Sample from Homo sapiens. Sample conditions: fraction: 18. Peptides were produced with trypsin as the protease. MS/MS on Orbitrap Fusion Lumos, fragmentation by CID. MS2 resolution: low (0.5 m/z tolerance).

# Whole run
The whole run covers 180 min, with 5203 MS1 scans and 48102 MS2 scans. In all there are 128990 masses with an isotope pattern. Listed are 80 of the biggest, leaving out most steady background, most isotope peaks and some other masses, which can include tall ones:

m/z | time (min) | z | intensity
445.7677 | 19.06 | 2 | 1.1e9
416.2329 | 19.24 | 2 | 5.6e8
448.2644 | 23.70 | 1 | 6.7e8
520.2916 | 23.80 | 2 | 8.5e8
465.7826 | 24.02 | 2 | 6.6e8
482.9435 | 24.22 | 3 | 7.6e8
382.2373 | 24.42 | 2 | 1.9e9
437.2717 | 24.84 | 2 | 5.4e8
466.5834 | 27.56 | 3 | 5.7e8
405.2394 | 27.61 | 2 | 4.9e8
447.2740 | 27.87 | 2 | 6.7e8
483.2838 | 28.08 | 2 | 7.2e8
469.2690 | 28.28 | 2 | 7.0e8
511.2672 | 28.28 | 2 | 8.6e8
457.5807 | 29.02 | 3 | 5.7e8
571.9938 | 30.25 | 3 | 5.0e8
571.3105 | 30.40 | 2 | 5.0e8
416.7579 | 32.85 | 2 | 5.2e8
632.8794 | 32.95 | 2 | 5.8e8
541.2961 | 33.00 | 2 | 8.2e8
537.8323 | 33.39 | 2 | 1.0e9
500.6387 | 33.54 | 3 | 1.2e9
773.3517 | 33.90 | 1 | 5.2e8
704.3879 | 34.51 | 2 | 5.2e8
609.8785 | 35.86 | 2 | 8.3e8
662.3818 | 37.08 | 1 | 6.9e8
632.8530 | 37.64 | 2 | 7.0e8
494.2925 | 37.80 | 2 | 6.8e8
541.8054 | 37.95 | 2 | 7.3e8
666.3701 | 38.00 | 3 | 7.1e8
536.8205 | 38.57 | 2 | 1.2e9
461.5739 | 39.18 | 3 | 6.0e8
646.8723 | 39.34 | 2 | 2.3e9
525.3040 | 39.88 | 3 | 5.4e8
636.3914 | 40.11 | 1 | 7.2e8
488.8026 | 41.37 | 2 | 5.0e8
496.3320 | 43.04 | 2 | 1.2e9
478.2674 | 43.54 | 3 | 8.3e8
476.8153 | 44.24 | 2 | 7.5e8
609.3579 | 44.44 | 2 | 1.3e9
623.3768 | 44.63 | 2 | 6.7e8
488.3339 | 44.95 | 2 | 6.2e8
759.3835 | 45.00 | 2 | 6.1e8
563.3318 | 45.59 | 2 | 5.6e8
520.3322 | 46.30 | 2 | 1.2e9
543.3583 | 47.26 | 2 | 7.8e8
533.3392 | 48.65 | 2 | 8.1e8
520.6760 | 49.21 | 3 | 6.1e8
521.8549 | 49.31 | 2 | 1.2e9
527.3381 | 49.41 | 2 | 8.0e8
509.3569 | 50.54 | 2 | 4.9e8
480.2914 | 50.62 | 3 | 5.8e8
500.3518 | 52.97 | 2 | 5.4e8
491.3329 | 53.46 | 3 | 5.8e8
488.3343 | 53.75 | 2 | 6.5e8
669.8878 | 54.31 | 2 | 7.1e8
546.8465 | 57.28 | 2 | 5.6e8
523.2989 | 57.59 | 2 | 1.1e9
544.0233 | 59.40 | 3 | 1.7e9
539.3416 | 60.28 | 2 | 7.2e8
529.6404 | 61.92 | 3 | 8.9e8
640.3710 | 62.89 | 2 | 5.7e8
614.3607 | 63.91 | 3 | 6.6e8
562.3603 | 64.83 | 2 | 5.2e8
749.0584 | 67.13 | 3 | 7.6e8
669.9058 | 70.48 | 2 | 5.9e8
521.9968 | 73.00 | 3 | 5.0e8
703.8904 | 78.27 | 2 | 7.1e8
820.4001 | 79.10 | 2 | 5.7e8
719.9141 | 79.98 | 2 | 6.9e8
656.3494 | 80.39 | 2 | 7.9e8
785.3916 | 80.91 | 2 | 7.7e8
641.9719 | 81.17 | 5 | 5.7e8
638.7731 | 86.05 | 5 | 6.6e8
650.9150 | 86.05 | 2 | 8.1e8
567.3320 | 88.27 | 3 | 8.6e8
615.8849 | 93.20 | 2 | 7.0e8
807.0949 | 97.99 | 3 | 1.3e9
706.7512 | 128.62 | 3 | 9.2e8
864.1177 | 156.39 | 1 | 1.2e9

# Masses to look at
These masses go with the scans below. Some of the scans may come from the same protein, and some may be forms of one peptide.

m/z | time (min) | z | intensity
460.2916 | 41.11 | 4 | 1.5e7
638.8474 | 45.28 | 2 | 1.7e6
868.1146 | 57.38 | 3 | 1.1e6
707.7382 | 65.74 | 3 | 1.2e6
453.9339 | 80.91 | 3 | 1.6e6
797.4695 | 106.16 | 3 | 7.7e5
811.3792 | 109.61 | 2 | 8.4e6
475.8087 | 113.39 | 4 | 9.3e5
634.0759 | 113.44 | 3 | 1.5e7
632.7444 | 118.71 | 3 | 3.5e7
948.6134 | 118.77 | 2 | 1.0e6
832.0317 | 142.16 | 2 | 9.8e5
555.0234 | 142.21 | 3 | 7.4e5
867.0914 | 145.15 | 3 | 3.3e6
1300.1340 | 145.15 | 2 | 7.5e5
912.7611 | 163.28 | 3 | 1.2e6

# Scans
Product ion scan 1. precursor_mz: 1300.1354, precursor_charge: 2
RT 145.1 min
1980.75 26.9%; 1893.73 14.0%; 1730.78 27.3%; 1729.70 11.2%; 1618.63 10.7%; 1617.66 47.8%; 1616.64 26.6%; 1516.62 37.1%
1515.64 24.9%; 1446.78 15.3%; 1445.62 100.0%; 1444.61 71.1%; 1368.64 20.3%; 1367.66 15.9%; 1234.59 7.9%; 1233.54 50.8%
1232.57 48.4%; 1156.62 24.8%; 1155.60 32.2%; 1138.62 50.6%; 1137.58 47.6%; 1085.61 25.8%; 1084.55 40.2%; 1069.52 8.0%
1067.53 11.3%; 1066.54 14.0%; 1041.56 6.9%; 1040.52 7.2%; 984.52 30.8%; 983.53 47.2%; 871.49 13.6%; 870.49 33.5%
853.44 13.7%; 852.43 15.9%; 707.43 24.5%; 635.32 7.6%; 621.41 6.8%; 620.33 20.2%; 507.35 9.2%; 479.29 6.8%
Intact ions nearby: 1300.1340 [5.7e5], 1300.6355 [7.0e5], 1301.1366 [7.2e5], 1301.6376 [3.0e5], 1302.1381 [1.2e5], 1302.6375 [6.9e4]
Candidate peptides: {"[TMT6plex]-NYLSYLTAPDYSAFETDIMR": 0.99}
Source protein: Pre-mRNA-splicing factor SPF27 (BCAS2, O75934)
Matched peaks: 479.29 (a2) | 507.35 (b2) | 620.33 (b3) | 621.41 (b3+i) | 635.32 (y5) | 707.43 (b4) | 852.43 (b5-H2O) | 870.49 (b5) | 871.49 (b5+i) | 983.53 (b6) | 984.52 (b6+i) | 1066.54 (b7-H2O) | 1069.52 (y9) | 1084.55 (b7) | 1085.61 (b7+i) | 1137.58 (b8-H2O) | 1138.62 (b8-NH3) | 1155.60 (b8) | 1156.62 (b8+i) | 1232.57 (y10) | 1367.66 (b10) | 1444.61 (y12) | 1515.64 (y13) | 1616.64 (y14) | 1617.66 (b12) | 1618.63 (b12+i) | 1729.70 (y15)

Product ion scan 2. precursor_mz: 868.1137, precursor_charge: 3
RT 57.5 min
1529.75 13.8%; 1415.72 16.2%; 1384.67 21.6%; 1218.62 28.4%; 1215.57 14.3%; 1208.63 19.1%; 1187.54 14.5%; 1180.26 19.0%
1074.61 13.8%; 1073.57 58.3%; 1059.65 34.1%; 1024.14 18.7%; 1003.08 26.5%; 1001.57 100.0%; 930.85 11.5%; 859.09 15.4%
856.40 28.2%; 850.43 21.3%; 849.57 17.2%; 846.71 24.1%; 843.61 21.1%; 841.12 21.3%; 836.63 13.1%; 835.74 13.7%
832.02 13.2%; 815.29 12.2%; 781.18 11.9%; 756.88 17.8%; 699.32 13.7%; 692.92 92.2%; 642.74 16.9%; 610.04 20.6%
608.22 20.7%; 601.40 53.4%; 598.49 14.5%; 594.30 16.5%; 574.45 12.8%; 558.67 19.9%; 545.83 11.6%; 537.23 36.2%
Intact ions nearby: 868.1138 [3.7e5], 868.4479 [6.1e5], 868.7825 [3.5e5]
Candidate peptides: {"[TMT6plex]-SQQAAQSADVSLNPC[Carbamidomethyl]NTPQK[TMT6plex]": 0.90}
Source protein: Centromere protein F (CENPF, P49454)
Matched peaks: 537.23 (y7²⁺) | 594.30 (y8²⁺) | 601.40 (y3) | 608.22 (b10²⁺) | 1001.57 (b8 or b17²⁺) | 1073.57 (y7) | 1074.61 (y7+i) | 1187.54 (y8) | 1215.57 (b10) | 1415.72 (b12) | 1529.75 (b13)

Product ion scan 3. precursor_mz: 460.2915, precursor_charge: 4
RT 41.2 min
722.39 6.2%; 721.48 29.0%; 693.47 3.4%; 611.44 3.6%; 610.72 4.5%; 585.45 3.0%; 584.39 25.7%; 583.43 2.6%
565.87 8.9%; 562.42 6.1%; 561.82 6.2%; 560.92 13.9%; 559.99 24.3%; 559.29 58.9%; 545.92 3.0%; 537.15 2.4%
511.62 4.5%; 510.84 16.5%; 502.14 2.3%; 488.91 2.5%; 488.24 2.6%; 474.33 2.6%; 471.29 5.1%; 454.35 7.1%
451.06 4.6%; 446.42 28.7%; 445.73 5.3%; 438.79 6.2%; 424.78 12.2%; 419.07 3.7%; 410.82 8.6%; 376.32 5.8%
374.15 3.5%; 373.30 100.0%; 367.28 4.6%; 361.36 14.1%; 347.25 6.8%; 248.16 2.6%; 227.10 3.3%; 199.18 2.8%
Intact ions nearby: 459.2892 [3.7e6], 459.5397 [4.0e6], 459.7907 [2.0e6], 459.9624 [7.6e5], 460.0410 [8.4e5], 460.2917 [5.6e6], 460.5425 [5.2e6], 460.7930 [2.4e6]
Candidate peptides: {"[TMT6plex]-QILHPEASK[TMT6plex]K[TMT6plex]": 0.99}
Source protein: Epithelial splicing regulatory protein 1 (ESRP1, Q6NXG1)
Matched peaks: 361.36 (b4²⁺) | 373.30 (y6³⁺) | 376.32 (y1) | 410.82 (y3²⁺) | 446.42 (y4²⁺) | 471.29 (b2) | 474.33 (b6²⁺) | 510.84 (y5²⁺) | 559.29 (y6²⁺) | 584.39 (b3) | 585.45 (b3+i) | 721.48 (b4) | 722.39 (b4+i)

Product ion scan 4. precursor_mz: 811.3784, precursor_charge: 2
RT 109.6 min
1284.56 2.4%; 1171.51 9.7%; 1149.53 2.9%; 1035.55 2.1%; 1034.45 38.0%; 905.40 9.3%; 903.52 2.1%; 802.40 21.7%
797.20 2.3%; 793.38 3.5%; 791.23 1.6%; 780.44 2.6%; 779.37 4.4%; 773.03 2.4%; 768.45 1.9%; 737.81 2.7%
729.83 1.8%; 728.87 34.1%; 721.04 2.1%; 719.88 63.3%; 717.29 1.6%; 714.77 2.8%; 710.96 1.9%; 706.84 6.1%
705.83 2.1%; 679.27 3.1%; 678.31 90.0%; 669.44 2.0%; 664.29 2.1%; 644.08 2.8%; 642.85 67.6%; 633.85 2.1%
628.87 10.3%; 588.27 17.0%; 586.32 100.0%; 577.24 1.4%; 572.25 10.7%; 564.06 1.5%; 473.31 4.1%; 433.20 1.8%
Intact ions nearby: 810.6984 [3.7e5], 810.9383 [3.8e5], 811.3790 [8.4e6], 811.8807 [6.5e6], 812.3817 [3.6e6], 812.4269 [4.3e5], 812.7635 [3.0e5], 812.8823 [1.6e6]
Candidate peptides: {"[TMT6plex]-QDDMWEHIATF": 0.99}
Source protein: NudC domain-containing protein 1 (NUDCD1, Q96RS6)
Matched peaks: 433.20 (y4-H2O) | 473.31 (b2) | 586.32 (b7²⁺) | 588.27 (b3 or y5) | 642.85 (b8²⁺) | 678.31 (b9²⁺) | 719.88 (b10-H2O²⁺) | 728.87 (b10²⁺) | 802.40 (parent-H2O²⁺) | 903.52 (y7) | 905.40 (b5) | 1034.45 (y8) | 1035.55 (y8+i) | 1149.53 (y9) | 1171.51 (b7) | 1284.56 (b8)

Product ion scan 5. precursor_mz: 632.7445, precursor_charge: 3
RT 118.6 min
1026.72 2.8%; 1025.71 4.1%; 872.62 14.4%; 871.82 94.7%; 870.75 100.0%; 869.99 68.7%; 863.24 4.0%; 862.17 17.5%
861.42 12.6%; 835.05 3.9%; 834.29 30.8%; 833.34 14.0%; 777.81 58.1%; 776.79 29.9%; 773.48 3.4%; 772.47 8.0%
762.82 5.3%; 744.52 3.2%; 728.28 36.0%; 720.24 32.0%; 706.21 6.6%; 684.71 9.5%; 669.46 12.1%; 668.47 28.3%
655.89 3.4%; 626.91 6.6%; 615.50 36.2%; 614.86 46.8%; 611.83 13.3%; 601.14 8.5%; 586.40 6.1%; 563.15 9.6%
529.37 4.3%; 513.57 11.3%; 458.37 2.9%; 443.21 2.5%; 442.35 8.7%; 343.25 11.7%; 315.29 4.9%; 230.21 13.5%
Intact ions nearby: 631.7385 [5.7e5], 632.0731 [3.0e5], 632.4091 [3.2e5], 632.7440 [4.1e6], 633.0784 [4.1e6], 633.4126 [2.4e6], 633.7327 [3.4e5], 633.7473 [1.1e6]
Candidate peptides: {"[TMT6plex]-LVSGWVK[TMT6plex]PIIIGR": 0.99}
Source protein: Isocitrate dehydrogenase [NADP] cytoplasmic (IDH1, O75874)
Matched peaks: 315.29 (a1) | 343.25 (b1) | 442.35 (b2) | 443.21 (b2+i) | 458.37 (y4) | 513.57 (y7²⁺) | 529.37 (b3) | 563.15 (y8²⁺) | 586.40 (b4) | 614.86 (b7²⁺) | 626.91 (parent-H2O³⁺) | 655.89 (y9²⁺) | 668.47 (y6) | 669.46 (y6+i) | 684.71 (y10²⁺) | 720.24 (b9²⁺) | 728.28 (y11²⁺) | 744.52 (a5) | 772.47 (b5) | 773.48 (b5+i) | 776.79 (b10²⁺) | 777.81 (y12²⁺) | 833.34 (b11²⁺) | 861.42 (b12²⁺) | 1025.71 (y7) | 1026.72 (y7+i)

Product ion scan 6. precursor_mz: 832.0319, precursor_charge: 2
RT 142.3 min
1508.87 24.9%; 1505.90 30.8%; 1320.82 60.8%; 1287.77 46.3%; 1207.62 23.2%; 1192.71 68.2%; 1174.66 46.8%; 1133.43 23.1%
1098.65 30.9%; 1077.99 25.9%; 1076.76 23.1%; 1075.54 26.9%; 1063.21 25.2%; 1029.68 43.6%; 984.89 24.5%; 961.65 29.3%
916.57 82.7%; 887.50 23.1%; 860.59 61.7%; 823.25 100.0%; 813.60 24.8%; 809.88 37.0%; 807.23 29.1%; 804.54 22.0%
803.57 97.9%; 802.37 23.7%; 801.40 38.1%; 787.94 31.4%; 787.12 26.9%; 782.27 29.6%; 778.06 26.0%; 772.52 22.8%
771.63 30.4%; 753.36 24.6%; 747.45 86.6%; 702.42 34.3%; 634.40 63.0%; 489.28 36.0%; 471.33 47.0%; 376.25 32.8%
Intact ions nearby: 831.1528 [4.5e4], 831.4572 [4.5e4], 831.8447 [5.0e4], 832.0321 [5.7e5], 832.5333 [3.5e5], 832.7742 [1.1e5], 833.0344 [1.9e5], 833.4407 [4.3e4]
Candidate peptides: {"[TMT6plex]-LQYIITNVLK[TMT6plex]": 0.99}
Source protein: Ubiquitin-conjugating enzyme E2 variant 3 (UEVLD, Q8IX04)
Matched peaks: 376.25 (y1) | 471.33 (b2) | 489.28 (y2) | 634.40 (b3) | 702.42 (y4) | 747.45 (b4) | 803.57 (y5) | 804.54 (y5+i) | 823.25 (parent-H2O²⁺) | 860.59 (b5) | 916.57 (y6) | 961.65 (b6) | 1029.68 (y7) | 1075.54 (b7) | 1174.66 (b8) | 1192.71 (y8) | 1287.77 (b9) | 1320.82 (y9)

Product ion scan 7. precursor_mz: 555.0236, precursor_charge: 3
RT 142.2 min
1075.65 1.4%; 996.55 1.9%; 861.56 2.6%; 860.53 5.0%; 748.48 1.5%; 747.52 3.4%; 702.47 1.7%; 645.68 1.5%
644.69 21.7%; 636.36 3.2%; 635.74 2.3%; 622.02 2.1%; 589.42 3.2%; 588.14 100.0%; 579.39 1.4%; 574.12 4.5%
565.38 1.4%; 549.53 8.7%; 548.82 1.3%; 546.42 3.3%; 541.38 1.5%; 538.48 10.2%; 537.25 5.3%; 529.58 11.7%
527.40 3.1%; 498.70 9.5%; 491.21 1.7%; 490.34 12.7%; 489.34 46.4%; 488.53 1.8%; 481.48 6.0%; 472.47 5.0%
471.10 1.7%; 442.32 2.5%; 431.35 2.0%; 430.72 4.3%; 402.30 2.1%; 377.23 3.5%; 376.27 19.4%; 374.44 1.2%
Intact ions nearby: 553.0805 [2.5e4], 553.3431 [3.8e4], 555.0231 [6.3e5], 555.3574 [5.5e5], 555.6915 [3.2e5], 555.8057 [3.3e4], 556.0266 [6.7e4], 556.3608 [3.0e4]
Same neutral mass as scan 6, in a different charge state and at about the same time. Shared peaks include that scan's b4, b5, b7, y1, y2 and y4.
Candidate peptides: {"[TMT6plex]-LQYIITNVLK[TMT6plex]": 0.99}
Source protein: Ubiquitin-conjugating enzyme E2 variant 3 (UEVLD, Q8IX04)
Matched peaks: 376.27 (y1) | 377.23 (y1+i) | 402.30 (y5²⁺) | 430.72 (b5²⁺) | 481.48 (b6²⁺) | 489.34 (y2) | 490.34 (y2+i) | 529.58 (b7-H2O²⁺) | 538.48 (b7²⁺) | 588.14 (b8²⁺) | 644.69 (b9²⁺) | 702.47 (y4) | 747.52 (b4) | 748.48 (b4+i) | 860.53 (b5) | 861.56 (b5+i) | 1075.65 (b7)

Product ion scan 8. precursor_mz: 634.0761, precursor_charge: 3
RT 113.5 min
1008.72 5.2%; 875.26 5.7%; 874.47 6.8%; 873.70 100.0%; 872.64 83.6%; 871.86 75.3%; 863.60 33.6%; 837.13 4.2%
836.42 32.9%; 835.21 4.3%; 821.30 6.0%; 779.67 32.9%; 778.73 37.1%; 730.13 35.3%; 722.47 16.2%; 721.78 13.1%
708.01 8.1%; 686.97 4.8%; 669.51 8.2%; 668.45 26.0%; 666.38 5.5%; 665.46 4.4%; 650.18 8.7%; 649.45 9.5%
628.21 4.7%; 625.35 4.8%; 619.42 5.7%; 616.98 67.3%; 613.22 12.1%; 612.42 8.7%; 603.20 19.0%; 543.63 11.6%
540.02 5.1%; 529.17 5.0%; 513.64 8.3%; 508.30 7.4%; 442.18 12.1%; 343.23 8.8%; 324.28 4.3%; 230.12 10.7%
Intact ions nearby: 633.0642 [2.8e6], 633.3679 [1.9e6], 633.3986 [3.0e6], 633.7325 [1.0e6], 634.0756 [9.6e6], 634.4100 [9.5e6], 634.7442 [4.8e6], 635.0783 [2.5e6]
Against scan 5, this peptide measures about 3.99 Da heavier. Shared peaks include scan 5's b1, b2, b3, y6 and y7²⁺. Shifted by that mass, divided by the ion's charge: that scan's b7²⁺ to 616.98, b10²⁺ to 778.73, b11²⁺ to 835.21, b12²⁺ to 863.60, y11²⁺ to 730.13.
Candidate peptides: {"[TMT6plex]-LVSGW[Trp->Kynurenin]VK[TMT6plex]PIIIGR": 0.85}
Source protein: Isocitrate dehydrogenase [NADP] cytoplasmic (IDH1, O75874)
Matched peaks: 230.12 (y4²⁺) | 343.23 (b1) | 442.18 (b2) | 513.64 (y7²⁺) | 529.17 (b3) | 616.98 (b7²⁺) | 628.21 (parent-H2O³⁺) | 665.46 (b8²⁺) | 668.45 (y6) | 669.51 (y6+i) | 721.78 (b9²⁺ or y11-NH3²⁺) | 730.13 (y11²⁺) | 778.73 (b10²⁺) | 835.21 (b11²⁺) | 863.60 (b12²⁺) | 1008.72 (y7-NH3)

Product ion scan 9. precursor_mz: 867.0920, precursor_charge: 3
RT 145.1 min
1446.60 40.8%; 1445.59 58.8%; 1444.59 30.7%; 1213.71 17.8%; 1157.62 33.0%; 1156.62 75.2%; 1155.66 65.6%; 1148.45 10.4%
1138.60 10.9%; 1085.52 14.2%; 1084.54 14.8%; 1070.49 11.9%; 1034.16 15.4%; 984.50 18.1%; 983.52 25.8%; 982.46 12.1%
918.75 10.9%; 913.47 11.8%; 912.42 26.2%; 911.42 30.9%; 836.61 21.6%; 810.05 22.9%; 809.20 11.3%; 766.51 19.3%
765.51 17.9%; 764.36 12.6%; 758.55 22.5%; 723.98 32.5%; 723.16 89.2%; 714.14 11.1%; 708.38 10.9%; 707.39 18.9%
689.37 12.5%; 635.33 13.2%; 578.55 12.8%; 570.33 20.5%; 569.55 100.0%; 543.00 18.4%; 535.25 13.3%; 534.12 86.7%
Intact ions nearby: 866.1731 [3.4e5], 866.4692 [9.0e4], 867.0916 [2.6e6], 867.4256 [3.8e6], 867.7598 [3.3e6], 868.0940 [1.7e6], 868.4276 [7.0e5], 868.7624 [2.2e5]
The same neutral mass as scan 1, in a different charge state and at about the same time. Recurring here: that scan's b4, b6, b7, b8, y5 and y12.
Candidate peptides: {"[TMT6plex]-NYLSYLTAPDYSAFETDIMR": 0.99}
Source protein: Pre-mRNA-splicing factor SPF27 (BCAS2, O75934)
Matched peaks: 534.12 (y4) | 535.25 (y4+i) | 543.00 (b7²⁺) | 635.33 (y5) | 689.37 (b4-H2O) | 707.39 (b4) | 708.38 (b4+i) | 723.16 (y12²⁺) | 758.55 (y13²⁺) | 764.36 (y6) | 809.20 (y14²⁺ or b12²⁺) | 911.42 (y7) | 918.75 (b14²⁺) | 982.46 (y8) | 983.52 (b6) | 984.50 (b6+i) | 1084.54 (b7) | 1138.60 (b8-NH3 or b18-H2O²⁺) | 1155.66 (b8) | 1444.59 (y12)

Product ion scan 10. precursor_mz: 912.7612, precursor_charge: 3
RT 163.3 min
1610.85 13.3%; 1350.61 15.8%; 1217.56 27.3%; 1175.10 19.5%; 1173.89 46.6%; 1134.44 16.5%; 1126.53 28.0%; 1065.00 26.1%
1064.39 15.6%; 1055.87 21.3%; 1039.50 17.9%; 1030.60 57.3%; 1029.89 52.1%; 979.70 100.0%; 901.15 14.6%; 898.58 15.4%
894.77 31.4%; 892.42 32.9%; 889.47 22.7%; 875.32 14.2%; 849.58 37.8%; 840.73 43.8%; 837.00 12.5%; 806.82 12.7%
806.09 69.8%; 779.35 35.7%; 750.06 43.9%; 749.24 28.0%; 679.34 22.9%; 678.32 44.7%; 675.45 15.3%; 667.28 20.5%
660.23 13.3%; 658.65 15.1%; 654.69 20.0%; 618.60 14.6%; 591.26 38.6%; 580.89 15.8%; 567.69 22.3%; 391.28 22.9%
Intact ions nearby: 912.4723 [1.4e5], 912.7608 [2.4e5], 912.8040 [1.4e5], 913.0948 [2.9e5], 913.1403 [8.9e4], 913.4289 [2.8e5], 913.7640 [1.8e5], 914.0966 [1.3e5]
Candidate peptides: {"[TMT6plex]-EC[Carbamidomethyl]VQEC[Carbamidomethyl]VSEFISFITSEASER": 0.99}
Source protein: Nuclear transcription factor Y subunit beta (NFYB, P25208)
Matched peaks: 391.28 (y3) | 591.26 (y5) | 660.23 (y6-H2O) | 678.32 (y6) | 679.34 (y6+i) | 749.24 (b10²⁺) | 779.35 (y7) | 806.09 (b11²⁺) | 840.73 (b12-H2O²⁺) | 849.58 (b12²⁺) | 875.32 (b5) | 892.42 (y8) | 979.70 (b14²⁺) | 1029.89 (b15²⁺) | 1039.50 (y9) | 1126.53 (y10) | 1134.44 (b7) | 1173.89 (b18²⁺) | 1350.61 (b9) | 1610.85 (b11)

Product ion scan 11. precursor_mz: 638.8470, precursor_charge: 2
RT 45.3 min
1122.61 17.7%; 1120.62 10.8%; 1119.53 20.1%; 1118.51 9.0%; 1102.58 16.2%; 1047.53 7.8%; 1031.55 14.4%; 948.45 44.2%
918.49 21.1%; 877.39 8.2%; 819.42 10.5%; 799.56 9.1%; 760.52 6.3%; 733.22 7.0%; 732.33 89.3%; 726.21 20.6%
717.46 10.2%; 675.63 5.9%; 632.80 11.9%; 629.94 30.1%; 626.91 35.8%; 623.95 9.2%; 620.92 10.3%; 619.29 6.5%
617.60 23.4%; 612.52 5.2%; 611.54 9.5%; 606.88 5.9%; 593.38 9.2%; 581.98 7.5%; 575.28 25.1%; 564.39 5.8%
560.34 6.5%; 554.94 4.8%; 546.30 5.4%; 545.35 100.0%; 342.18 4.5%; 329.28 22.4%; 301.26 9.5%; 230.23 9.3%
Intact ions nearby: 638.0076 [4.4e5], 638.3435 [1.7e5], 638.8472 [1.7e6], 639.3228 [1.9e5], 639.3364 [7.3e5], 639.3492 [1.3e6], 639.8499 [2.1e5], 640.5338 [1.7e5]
Candidate peptides: {"[TMT6plex]-VAC[Carbamidomethyl]GDSVLAR": 0.99}
Source protein: Reduced folate transporter (SLC19A1, P41440)
Matched peaks: 301.26 (a1) | 329.28 (b1) | 342.18 (y3-NH3) | 545.35 (y5) | 546.30 (y5+i) | 560.34 (b3) | 629.94 (parent-H2O²⁺) | 717.46 (y7) | 732.33 (b5) | 733.22 (b5+i) | 819.42 (b6) | 877.39 (y8) | 918.49 (b7) | 948.45 (y9) | 1031.55 (b8) | 1102.58 (b9)

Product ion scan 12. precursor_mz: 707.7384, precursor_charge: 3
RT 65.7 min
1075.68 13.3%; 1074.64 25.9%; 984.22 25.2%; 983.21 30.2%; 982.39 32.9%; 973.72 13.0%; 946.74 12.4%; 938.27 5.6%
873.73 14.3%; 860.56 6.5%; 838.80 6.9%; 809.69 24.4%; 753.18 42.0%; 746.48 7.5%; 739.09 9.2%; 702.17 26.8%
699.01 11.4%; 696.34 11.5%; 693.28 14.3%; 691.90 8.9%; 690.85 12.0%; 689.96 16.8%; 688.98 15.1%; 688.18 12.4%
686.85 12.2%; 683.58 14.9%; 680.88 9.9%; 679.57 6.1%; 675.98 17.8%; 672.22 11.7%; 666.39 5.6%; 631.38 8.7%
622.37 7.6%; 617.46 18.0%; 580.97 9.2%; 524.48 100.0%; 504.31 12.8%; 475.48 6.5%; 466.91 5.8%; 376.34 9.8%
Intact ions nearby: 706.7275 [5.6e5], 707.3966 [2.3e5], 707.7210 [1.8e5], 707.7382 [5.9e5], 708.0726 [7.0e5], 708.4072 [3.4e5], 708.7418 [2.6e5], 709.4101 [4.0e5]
Candidate peptides: {"[TMT6plex]-SEK[TMT6plex]EN[Deamidated]LTNELQK[TMT6plex]": 0.98}
Source protein: Centromere protein F (CENPF, P49454)
Matched peaks: 376.34 (y1) | 466.91 (b4²⁺) | 504.31 (y2) | 524.48 (b5²⁺) | 580.97 (b6²⁺) | 617.46 (y3) | 622.37 (b7-H2O²⁺) | 631.38 (b7²⁺) | 679.57 (b8-H2O²⁺) | 746.48 (y4) | 753.18 (b9²⁺) | 809.69 (b10²⁺) | 838.80 (y10²⁺) | 860.56 (y5) | 873.73 (b11²⁺) | 1074.64 (y7) | 1075.68 (y7+i)

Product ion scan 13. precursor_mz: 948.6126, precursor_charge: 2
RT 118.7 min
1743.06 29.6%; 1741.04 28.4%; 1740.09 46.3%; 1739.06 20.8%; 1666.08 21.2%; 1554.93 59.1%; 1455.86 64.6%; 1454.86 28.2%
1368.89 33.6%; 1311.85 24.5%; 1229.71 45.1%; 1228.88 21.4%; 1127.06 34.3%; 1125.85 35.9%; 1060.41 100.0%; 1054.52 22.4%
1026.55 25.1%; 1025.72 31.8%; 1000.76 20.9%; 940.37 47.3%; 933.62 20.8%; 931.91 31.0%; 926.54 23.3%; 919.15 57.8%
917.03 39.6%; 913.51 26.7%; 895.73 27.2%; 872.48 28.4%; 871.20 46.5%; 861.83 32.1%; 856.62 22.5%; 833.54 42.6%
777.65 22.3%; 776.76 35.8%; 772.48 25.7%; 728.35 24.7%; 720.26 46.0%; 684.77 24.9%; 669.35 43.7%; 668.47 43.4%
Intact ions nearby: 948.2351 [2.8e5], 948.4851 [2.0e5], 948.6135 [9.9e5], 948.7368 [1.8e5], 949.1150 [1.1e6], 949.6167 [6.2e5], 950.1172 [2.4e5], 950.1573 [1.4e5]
The same neutral mass as scan 5, in a different charge state and at about the same time. Shared peaks include scan 5's b5, b10²⁺, b12²⁺, y6, y7, y10²⁺ and y11²⁺.
Candidate peptides: {"[TMT6plex]-LVSGWVK[TMT6plex]PIIIGR": 0.99}
Source protein: Isocitrate dehydrogenase [NADP] cytoplasmic (IDH1, O75874)
Matched peaks: 668.47 (y6) | 684.77 (y10²⁺) | 728.35 (y11²⁺) | 772.48 (b5) | 776.76 (b10²⁺) | 861.83 (b12²⁺) | 1025.72 (y7) | 1026.55 (y7+i) | 1228.88 (b7) | 1454.86 (y11)

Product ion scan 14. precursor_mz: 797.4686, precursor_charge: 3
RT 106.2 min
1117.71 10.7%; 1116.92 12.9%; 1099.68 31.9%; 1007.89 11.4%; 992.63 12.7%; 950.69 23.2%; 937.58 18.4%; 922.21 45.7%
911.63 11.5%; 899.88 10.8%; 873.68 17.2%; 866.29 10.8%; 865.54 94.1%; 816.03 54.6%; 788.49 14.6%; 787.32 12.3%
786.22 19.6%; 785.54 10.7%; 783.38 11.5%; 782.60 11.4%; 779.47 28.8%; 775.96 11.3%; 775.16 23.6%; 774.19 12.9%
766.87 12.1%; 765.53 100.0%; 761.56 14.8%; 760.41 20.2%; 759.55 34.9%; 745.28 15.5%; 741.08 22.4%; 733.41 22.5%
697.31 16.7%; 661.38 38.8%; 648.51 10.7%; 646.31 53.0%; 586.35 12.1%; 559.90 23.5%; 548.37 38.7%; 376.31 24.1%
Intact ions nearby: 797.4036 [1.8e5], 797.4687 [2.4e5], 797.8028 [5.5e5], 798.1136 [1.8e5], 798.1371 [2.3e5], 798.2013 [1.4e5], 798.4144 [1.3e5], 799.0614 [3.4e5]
Candidate peptides: {"[TMT6plex]-K[TMT6plex]NEGLTW[Trp->Kynurenin]PELVIGDK[TMT6plex]": 0.80}
Source protein: NudC domain-containing protein 1 (NUDCD1, Q96RS6), if the peptide is right
Matched peaks: 376.31 (y1) | 548.37 (y3) | 646.31 (b7²⁺) | 661.38 (y4) | 759.55 (b9²⁺) | 816.03 (b10²⁺) | 865.54 (b11²⁺) | 873.68 (y6) | 922.21 (b12²⁺) | 950.69 (b13²⁺) | 1099.68 (y8)

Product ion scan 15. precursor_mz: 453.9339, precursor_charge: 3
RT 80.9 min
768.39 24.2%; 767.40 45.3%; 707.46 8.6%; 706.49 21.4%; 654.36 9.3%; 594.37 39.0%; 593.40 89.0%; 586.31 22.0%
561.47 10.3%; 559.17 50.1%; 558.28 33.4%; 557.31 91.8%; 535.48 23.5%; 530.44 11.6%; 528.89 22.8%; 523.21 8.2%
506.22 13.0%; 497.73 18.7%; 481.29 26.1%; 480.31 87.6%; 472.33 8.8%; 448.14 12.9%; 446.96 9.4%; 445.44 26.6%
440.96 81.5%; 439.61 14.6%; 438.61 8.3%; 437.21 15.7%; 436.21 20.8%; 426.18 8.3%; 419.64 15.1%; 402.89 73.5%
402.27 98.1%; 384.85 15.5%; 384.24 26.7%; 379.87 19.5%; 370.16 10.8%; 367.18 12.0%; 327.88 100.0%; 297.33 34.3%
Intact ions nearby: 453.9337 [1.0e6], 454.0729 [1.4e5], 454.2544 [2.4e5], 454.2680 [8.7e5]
Candidate peptides: {"[TMT6plex]-HLLMMEK[TMT6plex]": 0.65}
Source protein: ATP-binding cassette sub-family A member 13 (ABCA13, Q86UQ4), if the peptide is right
Matched peaks: 297.33 (b3²⁺) | 367.18 (b1) | 384.24 (y4²⁺) | 440.96 (y5²⁺) | 448.14 (parent-H2O³⁺) | 480.31 (b2) | 481.29 (b2+i) | 593.40 (b3) | 594.37 (b3+i) | 767.40 (y4) | 768.39 (y4+i)

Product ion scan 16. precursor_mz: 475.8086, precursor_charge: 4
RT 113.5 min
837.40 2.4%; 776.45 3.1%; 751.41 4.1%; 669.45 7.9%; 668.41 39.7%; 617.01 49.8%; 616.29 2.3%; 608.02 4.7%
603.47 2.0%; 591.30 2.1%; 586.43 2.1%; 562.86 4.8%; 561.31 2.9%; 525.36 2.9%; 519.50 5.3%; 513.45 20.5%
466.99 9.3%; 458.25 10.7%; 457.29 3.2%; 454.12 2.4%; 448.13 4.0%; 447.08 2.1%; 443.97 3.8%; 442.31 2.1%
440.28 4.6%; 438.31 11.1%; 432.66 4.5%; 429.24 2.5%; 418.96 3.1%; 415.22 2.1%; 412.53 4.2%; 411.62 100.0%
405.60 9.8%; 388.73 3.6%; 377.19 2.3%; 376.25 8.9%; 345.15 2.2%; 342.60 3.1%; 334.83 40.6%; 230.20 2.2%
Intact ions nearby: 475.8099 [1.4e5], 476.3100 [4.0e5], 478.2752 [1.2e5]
Same neutral mass as scan 8, at another charge and at about the same time. The peaks in common include scan 8's b2, b7²⁺, y6 and y7²⁺.
Candidate peptides: {"[TMT6plex]-LVSGW[Trp->Kynurenin]VK[TMT6plex]PIIIGR": 0.90}
Source protein: Isocitrate dehydrogenase [NADP] cytoplasmic (IDH1, O75874)
Matched peaks: 334.83 (y6²⁺) | 345.15 (y3) | 438.31 (b6²⁺) | 440.28 (y4-H2O) | 442.31 (b2) | 458.25 (y4) | 513.45 (y7²⁺) | 562.86 (y8²⁺) | 586.43 (b4) | 617.01 (b7²⁺) | 668.41 (y6) | 669.45 (y6+i) | 776.45 (b5)

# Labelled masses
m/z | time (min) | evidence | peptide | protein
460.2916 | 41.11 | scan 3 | [TMT6plex]-QILHPEASK[TMT6plex]K[TMT6plex] | ESRP1
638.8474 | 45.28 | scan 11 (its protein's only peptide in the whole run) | [TMT6plex]-VAC[Carbamidomethyl]GDSVLAR | SLC19A1 (rests on one peptide)
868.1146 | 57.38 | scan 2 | [TMT6plex]-SQQAAQSADVSLNPC[Carbamidomethyl]NTPQK[TMT6plex] | CENPF
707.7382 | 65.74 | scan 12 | [TMT6plex]-SEK[TMT6plex]EN[Deamidated]LTNELQK[TMT6plex] | CENPF
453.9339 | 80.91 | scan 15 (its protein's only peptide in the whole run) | [TMT6plex]-HLLMMEK[TMT6plex] (uncertain) | ABCA13, if the peptide is right (rests on one peptide)
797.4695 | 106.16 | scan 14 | [TMT6plex]-K[TMT6plex]NEGLTW[Trp->Kynurenin]PELVIGDK[TMT6plex] (uncertain) | NUDCD1, if the peptide is right
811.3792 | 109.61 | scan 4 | [TMT6plex]-QDDMWEHIATF | NUDCD1
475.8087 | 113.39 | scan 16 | [TMT6plex]-LVSGW[Trp->Kynurenin]VK[TMT6plex]PIIIGR | IDH1
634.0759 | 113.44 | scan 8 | [TMT6plex]-LVSGW[Trp->Kynurenin]VK[TMT6plex]PIIIGR | IDH1
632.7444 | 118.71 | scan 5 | [TMT6plex]-LVSGWVK[TMT6plex]PIIIGR | IDH1
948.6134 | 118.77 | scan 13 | [TMT6plex]-LVSGWVK[TMT6plex]PIIIGR | IDH1
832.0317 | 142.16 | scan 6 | [TMT6plex]-LQYIITNVLK[TMT6plex] | UEVLD
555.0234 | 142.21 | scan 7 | [TMT6plex]-LQYIITNVLK[TMT6plex] | UEVLD
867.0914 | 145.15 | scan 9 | [TMT6plex]-NYLSYLTAPDYSAFETDIMR | BCAS2
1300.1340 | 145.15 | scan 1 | [TMT6plex]-NYLSYLTAPDYSAFETDIMR | BCAS2
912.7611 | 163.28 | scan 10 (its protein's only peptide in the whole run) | [TMT6plex]-EC[Carbamidomethyl]VQEC[Carbamidomethyl]VSEFISFITSEASER | NFYB (rests on one peptide)

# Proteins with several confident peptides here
- Scans 2 and 12: 2 peptides of Centromere protein F (CENPF, P49454). These scans cover residues 128-147 and 2392-2403 of its 3114 residues.